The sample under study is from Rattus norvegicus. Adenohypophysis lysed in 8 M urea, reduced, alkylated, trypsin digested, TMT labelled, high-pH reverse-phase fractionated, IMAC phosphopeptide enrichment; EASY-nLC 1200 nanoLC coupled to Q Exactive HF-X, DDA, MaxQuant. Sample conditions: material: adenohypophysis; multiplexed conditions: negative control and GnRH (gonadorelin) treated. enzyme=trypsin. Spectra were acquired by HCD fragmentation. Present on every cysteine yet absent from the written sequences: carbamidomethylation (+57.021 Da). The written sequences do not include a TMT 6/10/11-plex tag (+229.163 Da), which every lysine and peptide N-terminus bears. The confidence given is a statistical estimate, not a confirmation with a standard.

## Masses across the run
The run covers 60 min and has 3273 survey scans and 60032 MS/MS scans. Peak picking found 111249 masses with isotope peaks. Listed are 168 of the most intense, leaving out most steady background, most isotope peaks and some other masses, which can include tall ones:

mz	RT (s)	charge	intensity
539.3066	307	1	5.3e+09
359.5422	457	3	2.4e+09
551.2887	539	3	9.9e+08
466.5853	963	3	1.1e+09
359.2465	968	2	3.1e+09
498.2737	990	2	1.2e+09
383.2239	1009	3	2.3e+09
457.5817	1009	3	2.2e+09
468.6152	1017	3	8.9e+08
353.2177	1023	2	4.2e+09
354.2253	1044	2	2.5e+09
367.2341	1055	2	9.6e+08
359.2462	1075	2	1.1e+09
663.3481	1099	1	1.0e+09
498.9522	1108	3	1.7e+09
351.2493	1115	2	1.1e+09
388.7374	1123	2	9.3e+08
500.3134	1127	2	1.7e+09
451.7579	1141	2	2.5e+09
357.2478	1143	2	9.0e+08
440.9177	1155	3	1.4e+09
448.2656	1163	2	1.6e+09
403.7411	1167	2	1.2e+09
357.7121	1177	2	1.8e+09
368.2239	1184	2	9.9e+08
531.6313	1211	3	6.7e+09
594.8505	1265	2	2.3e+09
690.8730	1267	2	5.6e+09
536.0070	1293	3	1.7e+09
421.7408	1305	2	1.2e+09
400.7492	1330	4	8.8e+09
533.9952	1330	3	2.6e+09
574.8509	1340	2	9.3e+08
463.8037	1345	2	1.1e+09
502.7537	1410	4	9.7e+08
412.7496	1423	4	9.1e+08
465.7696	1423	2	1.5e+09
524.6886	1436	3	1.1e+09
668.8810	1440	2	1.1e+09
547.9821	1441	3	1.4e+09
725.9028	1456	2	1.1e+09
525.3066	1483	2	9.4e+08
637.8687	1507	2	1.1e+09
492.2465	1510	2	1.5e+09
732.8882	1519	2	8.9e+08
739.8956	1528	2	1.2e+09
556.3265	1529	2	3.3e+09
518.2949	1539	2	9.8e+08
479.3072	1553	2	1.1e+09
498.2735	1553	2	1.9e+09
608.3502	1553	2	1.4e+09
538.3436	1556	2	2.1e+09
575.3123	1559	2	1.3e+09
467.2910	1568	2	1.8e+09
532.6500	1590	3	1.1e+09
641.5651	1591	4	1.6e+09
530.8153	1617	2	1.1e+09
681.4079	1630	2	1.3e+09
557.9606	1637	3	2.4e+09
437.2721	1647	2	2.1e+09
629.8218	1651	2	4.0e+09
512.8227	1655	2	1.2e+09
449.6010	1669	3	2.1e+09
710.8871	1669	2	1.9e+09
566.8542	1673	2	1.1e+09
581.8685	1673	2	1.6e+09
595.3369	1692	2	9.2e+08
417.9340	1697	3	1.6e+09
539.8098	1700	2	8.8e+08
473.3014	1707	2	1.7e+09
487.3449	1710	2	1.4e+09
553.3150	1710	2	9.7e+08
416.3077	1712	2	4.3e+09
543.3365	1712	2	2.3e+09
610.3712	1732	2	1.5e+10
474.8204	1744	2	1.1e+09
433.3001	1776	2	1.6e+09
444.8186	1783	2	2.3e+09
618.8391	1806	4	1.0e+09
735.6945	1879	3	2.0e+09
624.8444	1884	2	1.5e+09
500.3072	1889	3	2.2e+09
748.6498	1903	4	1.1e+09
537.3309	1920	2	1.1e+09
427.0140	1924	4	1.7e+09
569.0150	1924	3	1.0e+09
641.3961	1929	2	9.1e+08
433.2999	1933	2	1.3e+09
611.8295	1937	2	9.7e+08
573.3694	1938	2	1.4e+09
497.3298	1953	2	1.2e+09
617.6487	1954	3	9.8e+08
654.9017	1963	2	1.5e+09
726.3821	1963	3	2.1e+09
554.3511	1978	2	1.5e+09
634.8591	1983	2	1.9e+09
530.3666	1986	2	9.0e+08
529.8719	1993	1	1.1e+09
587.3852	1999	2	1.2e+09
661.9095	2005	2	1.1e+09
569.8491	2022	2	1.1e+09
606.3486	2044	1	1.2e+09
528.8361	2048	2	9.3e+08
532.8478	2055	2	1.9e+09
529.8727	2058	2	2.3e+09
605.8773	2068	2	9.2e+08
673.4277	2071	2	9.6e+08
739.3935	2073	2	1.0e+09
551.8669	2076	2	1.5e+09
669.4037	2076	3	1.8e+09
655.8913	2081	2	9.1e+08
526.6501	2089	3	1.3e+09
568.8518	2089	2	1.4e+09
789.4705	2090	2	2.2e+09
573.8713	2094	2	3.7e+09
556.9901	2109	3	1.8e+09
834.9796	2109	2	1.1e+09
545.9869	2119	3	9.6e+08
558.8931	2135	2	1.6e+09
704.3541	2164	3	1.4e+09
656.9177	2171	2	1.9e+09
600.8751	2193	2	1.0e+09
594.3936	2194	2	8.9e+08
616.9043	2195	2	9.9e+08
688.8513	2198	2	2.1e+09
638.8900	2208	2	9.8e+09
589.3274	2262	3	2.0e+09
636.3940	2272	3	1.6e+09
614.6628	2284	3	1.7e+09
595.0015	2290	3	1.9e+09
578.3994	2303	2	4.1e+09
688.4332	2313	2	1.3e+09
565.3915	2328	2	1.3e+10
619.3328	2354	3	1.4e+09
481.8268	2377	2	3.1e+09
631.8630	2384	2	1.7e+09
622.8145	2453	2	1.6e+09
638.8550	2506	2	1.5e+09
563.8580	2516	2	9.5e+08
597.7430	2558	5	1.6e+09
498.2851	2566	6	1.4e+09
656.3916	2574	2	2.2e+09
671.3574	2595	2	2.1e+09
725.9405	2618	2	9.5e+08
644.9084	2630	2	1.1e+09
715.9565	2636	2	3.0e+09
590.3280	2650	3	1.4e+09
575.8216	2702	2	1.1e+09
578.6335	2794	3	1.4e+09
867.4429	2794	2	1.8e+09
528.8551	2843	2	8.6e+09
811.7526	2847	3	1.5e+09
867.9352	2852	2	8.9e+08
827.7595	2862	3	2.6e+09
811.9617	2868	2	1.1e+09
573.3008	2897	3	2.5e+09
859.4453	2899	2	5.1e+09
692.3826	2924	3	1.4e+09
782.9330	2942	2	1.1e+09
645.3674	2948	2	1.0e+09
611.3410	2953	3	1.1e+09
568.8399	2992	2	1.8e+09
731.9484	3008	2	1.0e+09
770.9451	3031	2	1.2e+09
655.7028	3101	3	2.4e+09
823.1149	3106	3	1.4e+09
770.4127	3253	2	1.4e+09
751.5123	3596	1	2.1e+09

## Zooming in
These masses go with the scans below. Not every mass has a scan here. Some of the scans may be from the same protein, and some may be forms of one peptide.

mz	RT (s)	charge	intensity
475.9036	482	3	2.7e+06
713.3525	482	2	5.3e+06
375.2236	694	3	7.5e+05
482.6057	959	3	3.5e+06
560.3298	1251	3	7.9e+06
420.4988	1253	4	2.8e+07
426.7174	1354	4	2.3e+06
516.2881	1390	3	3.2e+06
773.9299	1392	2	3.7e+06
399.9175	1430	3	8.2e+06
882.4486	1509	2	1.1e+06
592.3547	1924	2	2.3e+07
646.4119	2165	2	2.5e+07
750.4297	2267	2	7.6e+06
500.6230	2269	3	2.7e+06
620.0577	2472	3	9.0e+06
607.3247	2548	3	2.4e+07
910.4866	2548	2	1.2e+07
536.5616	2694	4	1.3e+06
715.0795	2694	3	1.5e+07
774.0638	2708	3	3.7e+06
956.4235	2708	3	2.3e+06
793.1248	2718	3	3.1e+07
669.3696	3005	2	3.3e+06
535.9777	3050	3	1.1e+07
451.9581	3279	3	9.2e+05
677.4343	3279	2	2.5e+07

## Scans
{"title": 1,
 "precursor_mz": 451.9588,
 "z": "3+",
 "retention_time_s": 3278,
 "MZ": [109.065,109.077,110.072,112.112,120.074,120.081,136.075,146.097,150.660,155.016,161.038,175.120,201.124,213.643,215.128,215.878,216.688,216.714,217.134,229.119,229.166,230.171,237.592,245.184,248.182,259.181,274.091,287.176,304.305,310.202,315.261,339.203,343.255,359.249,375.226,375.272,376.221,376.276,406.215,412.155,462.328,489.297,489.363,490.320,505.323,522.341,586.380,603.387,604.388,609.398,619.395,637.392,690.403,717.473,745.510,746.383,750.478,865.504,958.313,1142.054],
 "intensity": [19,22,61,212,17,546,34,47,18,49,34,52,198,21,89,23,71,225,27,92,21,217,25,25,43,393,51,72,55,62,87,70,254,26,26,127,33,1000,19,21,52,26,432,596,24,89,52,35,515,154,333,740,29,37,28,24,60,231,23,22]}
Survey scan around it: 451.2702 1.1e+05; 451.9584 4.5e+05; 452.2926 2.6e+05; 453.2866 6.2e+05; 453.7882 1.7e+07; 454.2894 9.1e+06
Fragment matches:
- imm(F), 120.081
- int(LD-CO), 201.124
- int(LD), 229.119
- intact tag, 230.171
- y2++, 245.184
- a1, 315.261
- b1, 343.255
- y1-NH3, 359.249
- y1, 376.276
- a2, 462.328
- y2, 489.363
- b2, 490.320
- y3-H2O, 586.380
- y3, 604.388
- a3, 609.398
- b3, 637.392
- y4, 717.473
- b4, 750.478
- b5, 865.504
Candidates, best first: {"LFFLDLK": "99%"}
Source protein: Long-chain fatty acid transport protein 1 (Slc27a1, P97849)

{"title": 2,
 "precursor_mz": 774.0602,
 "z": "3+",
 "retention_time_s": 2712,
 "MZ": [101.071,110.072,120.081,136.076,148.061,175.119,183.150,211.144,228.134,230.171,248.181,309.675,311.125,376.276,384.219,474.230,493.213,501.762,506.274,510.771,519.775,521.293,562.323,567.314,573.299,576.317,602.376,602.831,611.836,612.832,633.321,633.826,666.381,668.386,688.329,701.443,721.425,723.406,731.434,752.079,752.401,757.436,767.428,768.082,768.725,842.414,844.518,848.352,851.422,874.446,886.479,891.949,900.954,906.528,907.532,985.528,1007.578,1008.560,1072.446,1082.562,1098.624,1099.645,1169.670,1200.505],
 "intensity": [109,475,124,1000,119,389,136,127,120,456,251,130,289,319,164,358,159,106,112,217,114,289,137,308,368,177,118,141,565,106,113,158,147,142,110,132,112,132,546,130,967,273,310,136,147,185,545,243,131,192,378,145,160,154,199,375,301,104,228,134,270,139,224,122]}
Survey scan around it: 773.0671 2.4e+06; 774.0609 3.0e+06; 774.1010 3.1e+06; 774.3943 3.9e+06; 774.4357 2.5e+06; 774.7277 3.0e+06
Fragment matches:
- imm(Q), 101.071
- imm(H), 110.072
- imm(Y), 136.076
- y1, 175.119
- intact tag, 230.171
- y4, 474.230
- y8++, 493.213
- b3, 521.293
- y5, 573.299
- y6, 688.329
- b5, 731.434
- b6, 844.518
- y7, 848.352
- b13++, 874.446
- b7, 1007.578
- y9, 1072.446
- y10, 1200.505
Candidates, best first: {"GYAPLLYLQSHCDVPSDR": "99%"}
Source protein: GDP-fucose protein O-fucosyltransferase 4 (Fut11, Q68FV3)

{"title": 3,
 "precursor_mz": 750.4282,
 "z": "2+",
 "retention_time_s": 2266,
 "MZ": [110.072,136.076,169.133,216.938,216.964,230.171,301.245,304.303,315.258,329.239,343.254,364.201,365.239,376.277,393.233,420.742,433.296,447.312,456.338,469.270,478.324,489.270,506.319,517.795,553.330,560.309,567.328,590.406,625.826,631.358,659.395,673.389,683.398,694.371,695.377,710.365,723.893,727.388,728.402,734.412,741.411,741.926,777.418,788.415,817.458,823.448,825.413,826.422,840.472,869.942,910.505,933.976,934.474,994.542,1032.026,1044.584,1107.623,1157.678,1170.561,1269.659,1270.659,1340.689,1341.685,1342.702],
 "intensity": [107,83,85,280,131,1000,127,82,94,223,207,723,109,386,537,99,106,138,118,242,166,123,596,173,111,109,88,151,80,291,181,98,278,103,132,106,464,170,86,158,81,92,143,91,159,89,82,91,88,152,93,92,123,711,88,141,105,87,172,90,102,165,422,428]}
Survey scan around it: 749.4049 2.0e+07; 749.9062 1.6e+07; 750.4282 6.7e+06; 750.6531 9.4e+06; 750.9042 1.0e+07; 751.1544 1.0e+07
Fragment matches:
- imm(Y), 136.076
- intact tag, 230.171
- a1, 365.239
- y1, 376.277
- b1, 393.233
- y2, 433.296
- a2, 478.324
- b2, 506.319
- y4, 683.398
- p-NH3++, 741.926
- b5, 817.458
- y7, 994.542
- y8, 1107.623
Candidates, best first: {"YIPVDSYGK": "95%"}
Source protein: GDP-fucose protein O-fucosyltransferase 4 (Fut11, Q68FV3)
Probable second peptide in the scan: VCALMSCAK, charge 2, m/z 749.40; its peaks: y2 447.312, b2 489.270, b3 560.309, b4 673.389, y4 694.371, y5 825.413

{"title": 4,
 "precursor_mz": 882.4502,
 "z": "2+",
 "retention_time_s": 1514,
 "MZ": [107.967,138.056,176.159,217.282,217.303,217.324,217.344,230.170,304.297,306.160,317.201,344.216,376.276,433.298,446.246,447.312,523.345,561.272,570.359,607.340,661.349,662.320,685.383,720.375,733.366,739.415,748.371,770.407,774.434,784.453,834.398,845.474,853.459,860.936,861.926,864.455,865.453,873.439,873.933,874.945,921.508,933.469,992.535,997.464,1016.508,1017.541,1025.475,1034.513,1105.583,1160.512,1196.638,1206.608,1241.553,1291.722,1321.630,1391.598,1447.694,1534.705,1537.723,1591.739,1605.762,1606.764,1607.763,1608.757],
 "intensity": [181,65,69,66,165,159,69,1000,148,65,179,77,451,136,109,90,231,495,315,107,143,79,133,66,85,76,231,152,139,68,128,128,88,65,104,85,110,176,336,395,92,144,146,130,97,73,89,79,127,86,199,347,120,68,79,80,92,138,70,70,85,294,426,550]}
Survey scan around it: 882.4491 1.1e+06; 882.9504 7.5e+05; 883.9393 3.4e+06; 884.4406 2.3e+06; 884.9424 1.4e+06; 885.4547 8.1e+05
Fragment matches:
- intact tag, 230.170
- b1, 317.201
- y1, 376.276
- y2, 523.345
- a6, 720.375
- y4, 739.415
- b6, 748.371
- y5, 853.459
- p-H2O++, 873.439
- p-NH3++, 873.933
- y6, 1016.508
- b8, 1025.475
- b10, 1241.553
- y11, 1447.694
Candidates, best first: {"SGGSTEYNSEFK": "99%"}
Source protein: Ig-like domain-containing protein (A0ABK0LDU0)

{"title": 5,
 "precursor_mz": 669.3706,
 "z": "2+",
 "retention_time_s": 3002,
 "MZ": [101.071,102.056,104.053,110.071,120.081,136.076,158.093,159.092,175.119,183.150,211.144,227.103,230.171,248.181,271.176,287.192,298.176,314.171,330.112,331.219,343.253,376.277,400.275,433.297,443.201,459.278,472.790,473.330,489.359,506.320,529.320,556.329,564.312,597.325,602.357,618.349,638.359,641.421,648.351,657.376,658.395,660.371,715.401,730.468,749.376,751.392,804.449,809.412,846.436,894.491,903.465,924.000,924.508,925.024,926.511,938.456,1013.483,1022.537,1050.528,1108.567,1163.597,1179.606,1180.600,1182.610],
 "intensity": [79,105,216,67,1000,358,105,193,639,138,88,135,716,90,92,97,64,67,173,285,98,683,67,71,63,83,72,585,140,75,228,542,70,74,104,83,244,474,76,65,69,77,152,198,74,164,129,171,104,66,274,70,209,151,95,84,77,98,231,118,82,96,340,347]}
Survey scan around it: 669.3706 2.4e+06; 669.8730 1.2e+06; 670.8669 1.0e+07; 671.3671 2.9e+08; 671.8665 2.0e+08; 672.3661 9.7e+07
Fragment matches:
- imm(E), 102.056
- imm(M), 104.053
- imm(F), 120.081
- y1-NH3, 158.093
- imm(W), 159.092
- y1, 175.119
- intact tag, 230.171
- y2-NH3, 271.176
- b1, 287.192
- b2, 400.275
- b3, 529.320
- b4, 715.401
- y6, 809.412
- b5, 846.436
- b6, 903.465
- y7, 938.456
- a7, 1022.537
- b7, 1050.528
Candidates, best first: {"GLEWMGFIR": "99%"}
Source protein: Ig-like domain-containing protein (A0ABK0LDU0)

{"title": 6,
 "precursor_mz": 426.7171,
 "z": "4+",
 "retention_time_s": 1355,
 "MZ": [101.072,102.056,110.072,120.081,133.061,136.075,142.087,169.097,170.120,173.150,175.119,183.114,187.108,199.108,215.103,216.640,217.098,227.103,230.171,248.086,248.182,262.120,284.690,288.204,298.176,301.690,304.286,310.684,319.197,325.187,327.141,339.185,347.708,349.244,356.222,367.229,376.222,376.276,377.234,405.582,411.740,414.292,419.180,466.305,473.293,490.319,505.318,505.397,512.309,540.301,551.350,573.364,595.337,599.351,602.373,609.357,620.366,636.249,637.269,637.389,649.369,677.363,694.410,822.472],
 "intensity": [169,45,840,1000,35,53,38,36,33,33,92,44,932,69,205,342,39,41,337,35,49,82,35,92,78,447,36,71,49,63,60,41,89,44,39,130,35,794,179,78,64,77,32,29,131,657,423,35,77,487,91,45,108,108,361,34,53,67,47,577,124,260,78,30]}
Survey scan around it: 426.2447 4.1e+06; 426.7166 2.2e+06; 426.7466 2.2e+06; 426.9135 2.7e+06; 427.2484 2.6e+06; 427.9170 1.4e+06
Fragment matches:
- imm(Q), 101.072
- imm(E), 102.056
- imm(H), 110.072
- imm(F), 120.081
- y1, 133.061
- intact tag, 230.171
- b3++, 298.176
- y3, 327.141
- b4++, 347.708
- b1, 367.229
- b5++, 411.740
- b2, 466.305
- b3, 595.337
- y6, 636.249
- b4, 694.410
- b5, 822.472
Candidates, best first: {"HVEVQVFGDHHGN": "40%"}
Source protein: Methylcrotonoyl-CoA carboxylase subunit alpha, mitochondrial (Mccc1, Q5I0C3), if the peptide is right

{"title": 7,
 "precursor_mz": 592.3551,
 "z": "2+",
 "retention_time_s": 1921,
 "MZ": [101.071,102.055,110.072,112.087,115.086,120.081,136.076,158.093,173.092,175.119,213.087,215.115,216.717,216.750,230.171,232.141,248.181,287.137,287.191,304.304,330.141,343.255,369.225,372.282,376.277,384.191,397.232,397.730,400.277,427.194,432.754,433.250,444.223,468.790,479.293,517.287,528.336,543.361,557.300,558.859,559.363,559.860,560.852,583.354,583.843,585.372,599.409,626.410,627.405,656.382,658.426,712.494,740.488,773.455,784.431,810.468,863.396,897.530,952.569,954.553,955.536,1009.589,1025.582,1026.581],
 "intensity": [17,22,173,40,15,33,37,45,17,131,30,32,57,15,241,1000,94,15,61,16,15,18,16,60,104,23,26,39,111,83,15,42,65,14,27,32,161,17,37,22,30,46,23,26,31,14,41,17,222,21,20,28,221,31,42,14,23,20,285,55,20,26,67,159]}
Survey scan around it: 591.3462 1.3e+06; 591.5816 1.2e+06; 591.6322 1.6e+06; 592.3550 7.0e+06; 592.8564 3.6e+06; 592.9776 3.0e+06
Fragment matches:
- imm(Q), 101.071
- imm(R-NH3), 112.087
- y1-NH3, 158.093
- y1, 175.119
- int(PD), 213.087
- y2-NH3, 215.115
- intact tag, 230.171
- y2, 232.141
- b1, 287.191
- y3-NH3, 330.141
- a2, 372.282
- b2, 400.277
- y4-NH3, 427.194
- y4, 444.223
- b3, 528.336
- y5, 557.300
- p-H2O++, 583.354
- p-NH3++, 583.843
- a4, 599.409
- b4, 627.405
- a5, 712.494
- b5, 740.488
- y7, 784.431
- b7, 952.569
- b8, 1009.589
Candidates, best first: {"GIQVLPDGR": "99%"}
Source protein: CCR4-NOT transcription complex, subunit 2 (Cnot2, A0A8I5Y9U2)

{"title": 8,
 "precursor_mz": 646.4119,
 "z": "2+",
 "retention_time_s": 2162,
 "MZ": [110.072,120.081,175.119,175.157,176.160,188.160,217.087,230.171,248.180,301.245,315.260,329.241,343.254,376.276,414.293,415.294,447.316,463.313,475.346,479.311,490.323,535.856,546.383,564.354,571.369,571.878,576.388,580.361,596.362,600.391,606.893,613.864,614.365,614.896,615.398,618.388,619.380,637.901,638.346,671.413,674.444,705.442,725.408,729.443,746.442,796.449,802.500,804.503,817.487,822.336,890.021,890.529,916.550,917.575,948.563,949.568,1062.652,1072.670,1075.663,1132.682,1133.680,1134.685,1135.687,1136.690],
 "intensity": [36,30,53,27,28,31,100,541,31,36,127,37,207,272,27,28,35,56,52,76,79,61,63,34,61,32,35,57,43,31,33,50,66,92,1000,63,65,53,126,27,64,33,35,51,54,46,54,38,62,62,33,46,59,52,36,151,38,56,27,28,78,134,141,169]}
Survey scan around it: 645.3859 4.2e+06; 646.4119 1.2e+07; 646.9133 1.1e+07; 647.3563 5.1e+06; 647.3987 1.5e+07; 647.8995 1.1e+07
Fragment matches:
- imm(F), 120.081
- intact tag, 230.171
- a1, 315.260
- b1, 343.254
- y1, 376.276
- y2, 475.346
- b2, 490.323
- y3, 546.383
- b3, 618.388
- p-NH3++, 637.901
- y4, 674.444
- b4, 746.442
- y5, 802.500
- b5, 817.487
- b6, 916.550
- y6, 949.568
Candidates, best first: {"IFQQAVK": "99%"}
Source protein: Alpha-1-acid glycoprotein (Orm1, P02764)

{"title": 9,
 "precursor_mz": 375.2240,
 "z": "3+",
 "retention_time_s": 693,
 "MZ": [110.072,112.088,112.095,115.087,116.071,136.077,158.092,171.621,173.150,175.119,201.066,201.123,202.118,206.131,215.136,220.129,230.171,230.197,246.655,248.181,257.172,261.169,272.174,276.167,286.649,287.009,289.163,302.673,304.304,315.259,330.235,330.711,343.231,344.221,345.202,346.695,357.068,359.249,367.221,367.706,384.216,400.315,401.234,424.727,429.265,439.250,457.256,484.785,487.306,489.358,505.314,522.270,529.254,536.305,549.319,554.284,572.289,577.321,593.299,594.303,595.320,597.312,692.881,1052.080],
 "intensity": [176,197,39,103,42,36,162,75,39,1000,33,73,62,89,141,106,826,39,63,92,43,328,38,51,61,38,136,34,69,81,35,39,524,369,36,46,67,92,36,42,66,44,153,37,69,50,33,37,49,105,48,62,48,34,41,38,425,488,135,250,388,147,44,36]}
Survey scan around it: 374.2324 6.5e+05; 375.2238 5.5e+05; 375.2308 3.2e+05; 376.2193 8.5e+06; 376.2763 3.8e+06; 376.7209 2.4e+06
Fragment matches: no assignments
Candidates, best first: unidentified

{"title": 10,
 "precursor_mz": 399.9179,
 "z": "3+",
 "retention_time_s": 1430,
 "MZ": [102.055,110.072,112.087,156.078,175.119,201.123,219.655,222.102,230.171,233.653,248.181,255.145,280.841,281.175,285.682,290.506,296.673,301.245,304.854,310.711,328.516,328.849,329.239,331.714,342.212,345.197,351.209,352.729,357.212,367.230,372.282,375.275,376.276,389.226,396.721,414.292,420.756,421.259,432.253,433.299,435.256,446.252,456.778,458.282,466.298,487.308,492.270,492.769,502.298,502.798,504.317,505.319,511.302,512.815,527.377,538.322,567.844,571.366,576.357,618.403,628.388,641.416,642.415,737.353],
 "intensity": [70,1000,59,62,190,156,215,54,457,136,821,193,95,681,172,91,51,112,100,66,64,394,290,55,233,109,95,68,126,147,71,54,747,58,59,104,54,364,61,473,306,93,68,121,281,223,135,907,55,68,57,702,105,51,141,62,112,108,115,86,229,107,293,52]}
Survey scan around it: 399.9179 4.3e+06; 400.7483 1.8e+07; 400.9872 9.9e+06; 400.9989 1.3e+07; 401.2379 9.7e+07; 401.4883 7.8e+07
Fragment matches:
- imm(H), 110.072
- intact tag, 230.171
- y3++, 285.682
- b1, 345.197
- y1, 376.276
- int(LLGH), 421.259
- y2, 433.299
- b2, 458.282
- b3, 571.366
- b4, 628.388
Candidates, best first: {"DLLGHGK": "95%"}
Source protein: RCG40012, isoform CRA_a (Pgm2l1, A6I6M0)

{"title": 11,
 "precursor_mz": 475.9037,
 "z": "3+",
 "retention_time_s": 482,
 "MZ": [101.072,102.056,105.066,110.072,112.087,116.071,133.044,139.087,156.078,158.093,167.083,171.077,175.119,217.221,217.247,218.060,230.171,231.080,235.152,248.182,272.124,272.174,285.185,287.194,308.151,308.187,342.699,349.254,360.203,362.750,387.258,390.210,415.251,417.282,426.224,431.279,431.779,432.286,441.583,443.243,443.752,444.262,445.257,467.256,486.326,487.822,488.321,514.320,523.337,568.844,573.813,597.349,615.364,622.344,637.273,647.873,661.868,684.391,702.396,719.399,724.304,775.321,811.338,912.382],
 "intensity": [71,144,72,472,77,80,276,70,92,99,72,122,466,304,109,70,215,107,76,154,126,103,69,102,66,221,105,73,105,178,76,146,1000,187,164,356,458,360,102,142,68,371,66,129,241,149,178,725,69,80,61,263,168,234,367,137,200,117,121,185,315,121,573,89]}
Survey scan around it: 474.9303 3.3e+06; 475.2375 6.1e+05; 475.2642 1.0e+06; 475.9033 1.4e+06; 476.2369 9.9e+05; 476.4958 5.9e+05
Fragment matches:
- imm(Q), 101.072
- imm(R-NH3), 112.087
- imm(C(cam)), 133.044
- y1-NH3, 158.093
- y1, 175.119
- intact tag, 230.171
- b1, 287.194
- a2, 387.258
- y3, 390.210
- b2, 415.251
- a3, 486.326
- b3, 514.320
- b4, 615.364
- y5, 637.273
- b5-H2O, 684.391
- b5, 702.396
- y6, 724.304
- y7, 811.338
- y8, 912.382
Candidates, best first: {"GQVTSSCSSQR": "99%"}
Source protein: RCG40012, isoform CRA_a (Pgm2l1, A6I6M0)

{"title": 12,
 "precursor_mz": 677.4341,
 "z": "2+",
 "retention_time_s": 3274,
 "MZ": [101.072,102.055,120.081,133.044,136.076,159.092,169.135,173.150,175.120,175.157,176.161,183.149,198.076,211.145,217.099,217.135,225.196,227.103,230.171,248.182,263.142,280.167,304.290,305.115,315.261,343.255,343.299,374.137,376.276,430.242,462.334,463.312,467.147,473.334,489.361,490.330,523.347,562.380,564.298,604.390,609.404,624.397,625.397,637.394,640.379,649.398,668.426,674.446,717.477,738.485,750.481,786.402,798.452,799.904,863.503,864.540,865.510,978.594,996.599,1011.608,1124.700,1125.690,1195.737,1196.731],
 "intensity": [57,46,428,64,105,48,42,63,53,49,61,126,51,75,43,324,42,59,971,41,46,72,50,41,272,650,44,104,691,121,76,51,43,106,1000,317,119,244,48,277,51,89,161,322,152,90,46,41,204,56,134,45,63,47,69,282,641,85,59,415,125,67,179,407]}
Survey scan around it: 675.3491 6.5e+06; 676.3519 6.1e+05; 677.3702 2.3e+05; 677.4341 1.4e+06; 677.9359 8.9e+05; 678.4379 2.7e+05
Same neutral mass as scan 1, in a different charge state and at about the same time. Shared peaks include that scan's b2, b3, b4, b5, y1, y2, y3 and y4.
Fragment matches:
- imm(F), 120.081
- intact tag, 230.171
- a1, 315.261
- b1, 343.255
- y1, 376.276
- a2, 462.334
- y2, 489.361
- b2, 490.330
- y3, 604.390
- a3, 609.404
- b3, 637.394
- p-H2O++, 668.426
- y4, 717.477
- b4, 750.481
- y5, 864.540
- b5, 865.510
- b6, 978.594
- y6, 1011.608
Candidates, best first: {"LFFLDLK": "99%"}
Source protein: Long-chain fatty acid transport protein 1 (Slc27a1, P97849)

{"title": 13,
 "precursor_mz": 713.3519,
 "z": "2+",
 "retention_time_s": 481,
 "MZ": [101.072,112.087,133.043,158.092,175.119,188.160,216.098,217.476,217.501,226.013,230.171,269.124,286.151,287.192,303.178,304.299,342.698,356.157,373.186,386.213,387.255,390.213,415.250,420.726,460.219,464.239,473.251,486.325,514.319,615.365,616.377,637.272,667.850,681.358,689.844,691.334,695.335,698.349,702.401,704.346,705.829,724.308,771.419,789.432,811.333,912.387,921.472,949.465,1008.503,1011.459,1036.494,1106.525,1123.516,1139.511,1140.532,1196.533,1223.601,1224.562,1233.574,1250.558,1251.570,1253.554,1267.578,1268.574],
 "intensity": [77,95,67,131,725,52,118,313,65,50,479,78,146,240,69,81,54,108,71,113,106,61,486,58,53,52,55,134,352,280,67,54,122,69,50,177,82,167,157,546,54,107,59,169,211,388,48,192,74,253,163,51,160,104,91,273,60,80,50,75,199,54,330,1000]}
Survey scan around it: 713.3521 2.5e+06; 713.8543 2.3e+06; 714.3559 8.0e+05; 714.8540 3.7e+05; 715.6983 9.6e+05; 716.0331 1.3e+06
The same neutral mass as scan 11, at another charge and at about the same time. Recurring here: scan 11's b4, b5, y1, y3, y5, y6, y7 and y8.
Fragment matches:
- imm(Q), 101.072
- imm(R-NH3), 112.087
- imm(C(cam)), 133.043
- y1-NH3, 158.092
- y1, 175.119
- int(SQ), 216.098
- intact tag, 230.171
- y2-NH3, 286.151
- b1, 287.192
- y2, 303.178
- y3-NH3, 373.186
- a2, 387.255
- y3, 390.213
- b2, 415.250
- y4-NH3, 460.219
- a3, 486.325
- b3, 514.319
- b4, 615.365
- y5, 637.272
- b5, 702.401
- p-H2O++, 704.346
- y6, 724.308
- b6-H2O, 771.419
- b6, 789.432
- y7, 811.333
- y8, 912.387
- a7, 921.472
- b7, 949.465
- a8, 1008.503
- y9, 1011.459
- b8, 1036.494
- b9, 1123.516
- y10, 1139.511
- b10-H2O, 1233.574
- b10, 1251.570
Candidates, best first: {"GQVTSSCSSQR": "99%"}
Source protein: RCG40012, isoform CRA_a (Pgm2l1, A6I6M0)

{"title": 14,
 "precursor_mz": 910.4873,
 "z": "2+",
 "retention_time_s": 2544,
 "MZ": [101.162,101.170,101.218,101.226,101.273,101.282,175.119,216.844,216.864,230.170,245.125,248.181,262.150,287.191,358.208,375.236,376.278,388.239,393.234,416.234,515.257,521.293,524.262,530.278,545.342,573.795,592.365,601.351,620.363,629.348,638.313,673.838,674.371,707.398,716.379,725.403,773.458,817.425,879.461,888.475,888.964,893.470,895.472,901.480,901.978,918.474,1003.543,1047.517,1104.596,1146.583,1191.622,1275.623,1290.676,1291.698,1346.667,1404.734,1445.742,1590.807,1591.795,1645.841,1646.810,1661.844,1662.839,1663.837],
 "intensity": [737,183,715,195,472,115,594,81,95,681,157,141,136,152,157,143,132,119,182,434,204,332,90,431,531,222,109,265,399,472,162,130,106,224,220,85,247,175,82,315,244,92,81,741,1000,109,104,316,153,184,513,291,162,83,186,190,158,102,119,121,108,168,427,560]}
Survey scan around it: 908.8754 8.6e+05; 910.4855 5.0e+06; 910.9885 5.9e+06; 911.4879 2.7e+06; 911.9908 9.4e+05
Fragment matches:
- y1, 175.119
- intact tag, 230.170
- y2-NH3, 245.125
- y2, 262.150
- b1, 287.191
- y3-NH3, 358.208
- y3, 375.236
- a2, 388.239
- b2, 416.234
- b3, 530.278
- y5, 545.342
- a4, 601.351
- b4, 629.348
- b5, 716.379
- y7, 773.458
- b6, 817.425
- p-H2O++, 901.480
- p-NH3++, 901.978
- b7, 918.474
- y9, 1003.543
- b8, 1047.517
- y10, 1104.596
- b9, 1146.583
- y11, 1191.622
- b10, 1275.623
- b11, 1346.667
- y13, 1404.734
- b12, 1445.742
- b14, 1645.841
Candidates, best first: {"GENVSTTEVEAVLSR": "99%"}
Source protein: Long-chain fatty acid transport protein 1 (Slc27a1, P97849)

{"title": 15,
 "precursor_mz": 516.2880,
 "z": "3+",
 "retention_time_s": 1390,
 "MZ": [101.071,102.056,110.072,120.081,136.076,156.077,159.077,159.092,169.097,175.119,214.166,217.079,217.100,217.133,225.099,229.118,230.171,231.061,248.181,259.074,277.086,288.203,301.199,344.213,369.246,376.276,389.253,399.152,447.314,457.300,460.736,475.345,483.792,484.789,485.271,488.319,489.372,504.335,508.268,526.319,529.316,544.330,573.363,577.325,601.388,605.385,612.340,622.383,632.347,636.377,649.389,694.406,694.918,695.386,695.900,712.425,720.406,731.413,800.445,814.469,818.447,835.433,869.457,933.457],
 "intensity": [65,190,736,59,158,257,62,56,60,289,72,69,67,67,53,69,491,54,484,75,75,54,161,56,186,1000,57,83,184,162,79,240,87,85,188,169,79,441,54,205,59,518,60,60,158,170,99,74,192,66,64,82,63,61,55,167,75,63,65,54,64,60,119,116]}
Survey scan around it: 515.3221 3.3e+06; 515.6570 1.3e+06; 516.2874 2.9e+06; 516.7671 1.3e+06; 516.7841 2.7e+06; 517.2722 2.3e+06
Fragment matches:
- intact tag, 230.171
- b2, 344.213
- y1, 376.276
- int(PAN(deam)D), 399.152
- y2, 447.314
- b3, 457.300
- y3, 504.335
- b4-H2O, 526.319
- b4, 544.330
- y4, 605.385
- b6-H2O, 694.406
- b6, 712.425
- y5, 720.406
- y6, 835.433
Candidates, best first: {"GGLSPAN(deam)DTGAK": "98%"}
Source protein: Glycylpeptide N-tetradecanoyltransferase 1 (Nmt1, Q8K1Q0)

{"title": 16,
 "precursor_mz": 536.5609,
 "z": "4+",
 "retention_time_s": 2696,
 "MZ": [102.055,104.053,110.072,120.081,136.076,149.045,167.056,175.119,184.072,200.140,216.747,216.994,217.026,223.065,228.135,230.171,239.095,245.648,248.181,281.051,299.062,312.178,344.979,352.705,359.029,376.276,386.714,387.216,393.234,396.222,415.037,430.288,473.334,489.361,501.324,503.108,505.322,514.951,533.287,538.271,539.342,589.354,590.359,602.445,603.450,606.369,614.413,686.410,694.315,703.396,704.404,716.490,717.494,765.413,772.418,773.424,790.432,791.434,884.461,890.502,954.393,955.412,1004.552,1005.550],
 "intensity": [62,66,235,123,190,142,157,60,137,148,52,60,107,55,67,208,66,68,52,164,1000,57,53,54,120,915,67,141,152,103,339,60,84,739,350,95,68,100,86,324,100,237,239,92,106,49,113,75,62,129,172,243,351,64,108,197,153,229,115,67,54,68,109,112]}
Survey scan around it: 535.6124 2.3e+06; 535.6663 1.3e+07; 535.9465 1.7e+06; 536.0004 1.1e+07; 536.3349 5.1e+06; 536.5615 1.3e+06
Fragment matches:
- imm(E), 102.055
- imm(H), 110.072
- imm(Y), 136.076
- intact tag, 230.171
- y1, 376.276
- b2, 430.288
- a3, 473.334
- b3, 501.324
- y2, 505.322
- int(PANIH), 533.287
- y3, 606.369
- b4, 614.413
- y4-H2O, 703.396
- y11++, 765.413
- y5, 884.461
Candidates, best first: {"ISAIPANIHIYDTEK": "99%"}
Source protein: Glycylpeptide N-tetradecanoyltransferase 1 (Nmt1, Q8K1Q0)

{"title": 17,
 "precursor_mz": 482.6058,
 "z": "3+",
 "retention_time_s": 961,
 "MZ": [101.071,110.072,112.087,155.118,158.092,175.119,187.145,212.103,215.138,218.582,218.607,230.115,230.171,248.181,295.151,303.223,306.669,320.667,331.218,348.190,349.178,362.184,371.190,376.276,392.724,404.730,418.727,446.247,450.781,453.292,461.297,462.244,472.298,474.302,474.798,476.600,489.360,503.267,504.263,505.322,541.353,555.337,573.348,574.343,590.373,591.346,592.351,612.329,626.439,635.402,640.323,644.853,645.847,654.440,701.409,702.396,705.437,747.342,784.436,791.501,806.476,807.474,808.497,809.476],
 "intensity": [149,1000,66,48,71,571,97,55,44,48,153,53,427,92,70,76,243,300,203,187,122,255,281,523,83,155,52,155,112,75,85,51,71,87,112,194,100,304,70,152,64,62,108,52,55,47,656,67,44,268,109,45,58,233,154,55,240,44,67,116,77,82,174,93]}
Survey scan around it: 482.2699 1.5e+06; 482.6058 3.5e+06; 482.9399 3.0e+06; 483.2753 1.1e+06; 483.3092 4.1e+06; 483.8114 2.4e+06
Fragment matches:
- imm(H), 110.072
- int(TL-CO), 187.145
- int(TL), 215.138
- intact tag, 230.171
- a1, 303.223
- b4++, 320.667
- b1, 331.218
- b5-H2O++, 362.184
- b5++, 371.190
- y1, 376.276
- b6-H2O++, 418.727
- b2, 446.247
- b7-H2O++, 462.244
- p-H2O+++, 476.600
- b3, 503.267
- y2, 505.322
- y3-H2O, 574.343
- y3, 592.351
- a4, 612.329
- b4, 640.323
- y4, 705.437
- y5, 806.476
Candidates, best first: {"TDGHTLSEK": "99%"}
Source protein: CCR4-NOT transcription complex, subunit 2 (Cnot2, A0A8I5Y9U2)

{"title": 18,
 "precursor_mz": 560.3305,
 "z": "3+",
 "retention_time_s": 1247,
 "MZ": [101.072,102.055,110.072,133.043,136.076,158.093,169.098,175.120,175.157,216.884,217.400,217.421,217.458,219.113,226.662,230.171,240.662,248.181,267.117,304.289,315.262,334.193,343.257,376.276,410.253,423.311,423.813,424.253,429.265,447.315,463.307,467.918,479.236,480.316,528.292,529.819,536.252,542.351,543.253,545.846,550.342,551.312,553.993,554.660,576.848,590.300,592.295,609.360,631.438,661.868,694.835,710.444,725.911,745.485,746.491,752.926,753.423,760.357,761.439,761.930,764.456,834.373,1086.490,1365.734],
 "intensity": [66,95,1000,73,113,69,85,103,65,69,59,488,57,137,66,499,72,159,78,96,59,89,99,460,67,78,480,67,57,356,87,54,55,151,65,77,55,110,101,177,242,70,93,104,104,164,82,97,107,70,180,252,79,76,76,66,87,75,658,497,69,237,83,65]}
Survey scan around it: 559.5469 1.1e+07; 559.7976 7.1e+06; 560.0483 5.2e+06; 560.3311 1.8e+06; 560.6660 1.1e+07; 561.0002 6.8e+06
Fragment matches:
- imm(Q), 101.072
- imm(H), 110.072
- y1-NH3, 158.093
- y1, 175.120
- intact tag, 230.171
- b6++, 424.253
- b2, 429.265
- b3, 542.351
- y5, 551.312
- p-NH3+++, 554.660
- b5, 710.444
- b13++, 752.926
- b13++ isotope, 753.423
- y7, 761.439
Candidates, best first: {"AQLPAHAPLAAHPR": "95%"}
Source protein: Stromal interaction molecule 2 (Stim2, A0A8I6A6S4)

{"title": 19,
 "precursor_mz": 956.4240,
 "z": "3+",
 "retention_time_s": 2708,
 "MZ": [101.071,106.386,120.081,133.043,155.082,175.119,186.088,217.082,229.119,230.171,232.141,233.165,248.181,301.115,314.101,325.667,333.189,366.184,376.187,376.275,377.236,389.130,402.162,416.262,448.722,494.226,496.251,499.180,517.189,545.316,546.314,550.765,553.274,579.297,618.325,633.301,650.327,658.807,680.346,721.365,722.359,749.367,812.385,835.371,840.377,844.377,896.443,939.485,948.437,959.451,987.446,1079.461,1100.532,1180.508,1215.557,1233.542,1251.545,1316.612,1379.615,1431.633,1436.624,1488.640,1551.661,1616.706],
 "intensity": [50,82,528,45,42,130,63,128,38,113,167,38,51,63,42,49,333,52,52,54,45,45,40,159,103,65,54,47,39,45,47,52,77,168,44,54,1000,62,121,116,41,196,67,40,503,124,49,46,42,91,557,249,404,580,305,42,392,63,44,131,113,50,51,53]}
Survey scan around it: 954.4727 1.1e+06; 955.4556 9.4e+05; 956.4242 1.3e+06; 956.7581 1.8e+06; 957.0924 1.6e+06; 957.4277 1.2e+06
Fragment matches: no assignments
Candidates, best first: unassigned

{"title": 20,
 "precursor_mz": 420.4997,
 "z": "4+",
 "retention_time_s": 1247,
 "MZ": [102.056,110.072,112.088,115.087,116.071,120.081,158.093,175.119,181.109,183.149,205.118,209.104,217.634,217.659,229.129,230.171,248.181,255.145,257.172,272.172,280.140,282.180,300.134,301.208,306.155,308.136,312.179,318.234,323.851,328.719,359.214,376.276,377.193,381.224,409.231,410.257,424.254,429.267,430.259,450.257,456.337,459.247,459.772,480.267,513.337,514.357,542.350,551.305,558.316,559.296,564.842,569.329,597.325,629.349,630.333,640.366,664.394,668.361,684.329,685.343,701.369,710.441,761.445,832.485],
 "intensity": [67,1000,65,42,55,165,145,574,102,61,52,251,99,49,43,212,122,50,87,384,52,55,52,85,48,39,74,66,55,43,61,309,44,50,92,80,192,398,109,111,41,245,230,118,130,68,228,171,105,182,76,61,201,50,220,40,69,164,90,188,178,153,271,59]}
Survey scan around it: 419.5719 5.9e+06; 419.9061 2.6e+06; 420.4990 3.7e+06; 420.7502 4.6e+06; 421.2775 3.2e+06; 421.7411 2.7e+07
Same neutral mass as scan 18, in a different charge state and at about the same time. The peaks in common include that scan's b2, b3, b5, b6++, y1, y5 and y7.
Fragment matches:
- imm(H), 110.072
- imm(R-NH3), 112.088
- y1-NH3, 158.093
- y1, 175.119
- int(AH-CO), 181.109
- y3++, 205.118
- int(AH), 209.104
- intact tag, 230.171
- y2-NH3, 255.145
- y2, 272.172
- int(AHA), 280.140
- int(LPA), 282.180
- b1, 301.208
- int(PAH), 306.155
- y9+++, 323.851
- int(PAHA), 377.193
- y7++, 381.224
- y3, 409.231
- b6++, 424.254
- b2, 429.267
- b7++, 459.772
- y4, 480.267
- a3, 514.357
- b3, 542.350
- y5, 551.305
- b9++, 564.842
- y6, 664.394
- b5, 710.441
- y7, 761.445
- y8, 832.485
Candidates, best first: {"AQLPAHAPLAAHPR": "99%"}
Source protein: Stromal interaction molecule 2 (Stim2, A0A8I6A6S4)

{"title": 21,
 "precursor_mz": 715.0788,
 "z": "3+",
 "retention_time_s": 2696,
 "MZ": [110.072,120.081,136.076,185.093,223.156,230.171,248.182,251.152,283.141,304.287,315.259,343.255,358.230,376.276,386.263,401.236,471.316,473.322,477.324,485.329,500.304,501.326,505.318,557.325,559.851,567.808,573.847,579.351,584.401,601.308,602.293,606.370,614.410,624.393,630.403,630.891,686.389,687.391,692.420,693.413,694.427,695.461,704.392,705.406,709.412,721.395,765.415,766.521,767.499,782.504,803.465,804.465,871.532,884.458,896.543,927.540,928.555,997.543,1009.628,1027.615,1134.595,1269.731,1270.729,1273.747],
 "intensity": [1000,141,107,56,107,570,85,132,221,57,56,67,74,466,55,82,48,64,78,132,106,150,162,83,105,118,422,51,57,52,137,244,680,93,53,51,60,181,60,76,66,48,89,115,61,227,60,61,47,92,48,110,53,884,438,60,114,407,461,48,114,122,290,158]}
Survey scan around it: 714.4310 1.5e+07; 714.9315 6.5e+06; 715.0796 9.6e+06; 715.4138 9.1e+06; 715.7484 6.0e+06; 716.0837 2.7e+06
The same neutral mass as scan 16, in a different charge state and at about the same time. Shared peaks include scan 16's b3, b4, y1, y2, y3, y5 and y11++.
Fragment matches:
- imm(H), 110.072
- imm(Y), 136.076
- int(IH-CO), 223.156
- intact tag, 230.171
- int(IH), 251.152
- int(PAN), 283.141
- a1, 315.259
- b1, 343.255
- y1, 376.276
- b3, 501.326
- y2, 505.318
- y7++, 567.808
- b9++, 573.847
- y3, 606.370
- b4, 614.410
- y4, 721.395
- y11++, 765.415
- b6, 782.504
- y5, 884.458
- b7, 896.543
- y6, 997.543
- b8, 1009.628
- y7, 1134.595
Candidates, best first: {"ISAIPANIHIYDTEK": "99%"}
Source protein: Glycylpeptide N-tetradecanoyltransferase 1 (Nmt1, Q8K1Q0)

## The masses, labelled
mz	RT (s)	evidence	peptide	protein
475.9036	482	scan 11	GQVTSSCSSQR	Pgm2l1
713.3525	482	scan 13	GQVTSSCSSQR	Pgm2l1
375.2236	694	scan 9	not assigned	-
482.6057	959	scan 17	TDGHTLSEK	Cnot2
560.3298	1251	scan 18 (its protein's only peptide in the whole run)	AQLPAHAPLAAHPR	Stim2 (rests on one peptide)
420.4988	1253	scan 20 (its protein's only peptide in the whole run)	AQLPAHAPLAAHPR	Stim2 (rests on one peptide)
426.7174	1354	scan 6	HVEVQVFGDHHGN (only a guess)	Mccc1, if the peptide is right
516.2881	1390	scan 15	GGLSPAN(deam)DTGAK	Nmt1
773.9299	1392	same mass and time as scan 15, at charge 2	GGLSPAN(deam)DTGAK	Nmt1
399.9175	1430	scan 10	DLLGHGK	Pgm2l1
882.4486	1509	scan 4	SGGSTEYNSEFK	Ig-like domain-containing protein (A0ABK0LDU0)
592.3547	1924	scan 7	GIQVLPDGR	Cnot2
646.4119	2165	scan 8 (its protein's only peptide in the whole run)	IFQQAVK	Orm1 (rests on one peptide)
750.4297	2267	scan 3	YIPVDSYGK	Fut11
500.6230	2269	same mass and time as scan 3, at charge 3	YIPVDSYGK	Fut11
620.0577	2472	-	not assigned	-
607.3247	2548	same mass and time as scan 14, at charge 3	GENVSTTEVEAVLSR	Slc27a1
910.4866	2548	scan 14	GENVSTTEVEAVLSR	Slc27a1
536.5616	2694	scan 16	ISAIPANIHIYDTEK	Nmt1
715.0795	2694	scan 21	ISAIPANIHIYDTEK	Nmt1
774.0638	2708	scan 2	GYAPLLYLQSHCDVPSDR	Fut11
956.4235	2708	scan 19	not assigned	-
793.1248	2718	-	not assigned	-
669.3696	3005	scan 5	GLEWMGFIR	Ig-like domain-containing protein (A0ABK0LDU0)
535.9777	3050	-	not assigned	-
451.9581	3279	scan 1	LFFLDLK	Slc27a1
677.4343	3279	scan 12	LFFLDLK	Slc27a1

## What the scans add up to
- Scans 1, 12 and 14: 2 peptides of Long-chain fatty acid transport protein 1 (Slc27a1, P97849). These scans cover residues 516-530 and 618-624 of its 646 residues.
- Scans 2 and 3: 2 peptides of GDP-fucose protein O-fucosyltransferase 4 (Fut11, Q68FV3). These scans cover residues 208-225 and 235-243 of its 494 residues.
- Scans 4 and 5: 2 peptides of Ig-like domain-containing protein (A0ABK0LDU0). These scans cover residues 63-83 of its 215 residues.
- Scans 7 and 17: 2 peptides of CCR4-NOT transcription complex, subunit 2 (Cnot2, A0A8I5Y9U2). These scans cover residues 17-25 and 347-355 of its 553 residues.
- Scans 10, 11 and 13: 2 peptides of RCG40012, isoform CRA_a (Pgm2l1, A6I6M0). These scans cover residues 119-129 and 420-426 of its 621 residues.
- Scans 15, 16 and 21: 2 peptides of Glycylpeptide N-tetradecanoyltransferase 1 (Nmt1, Q8K1Q0). These scans cover residues 44-55 and 226-240 of its 496 residues.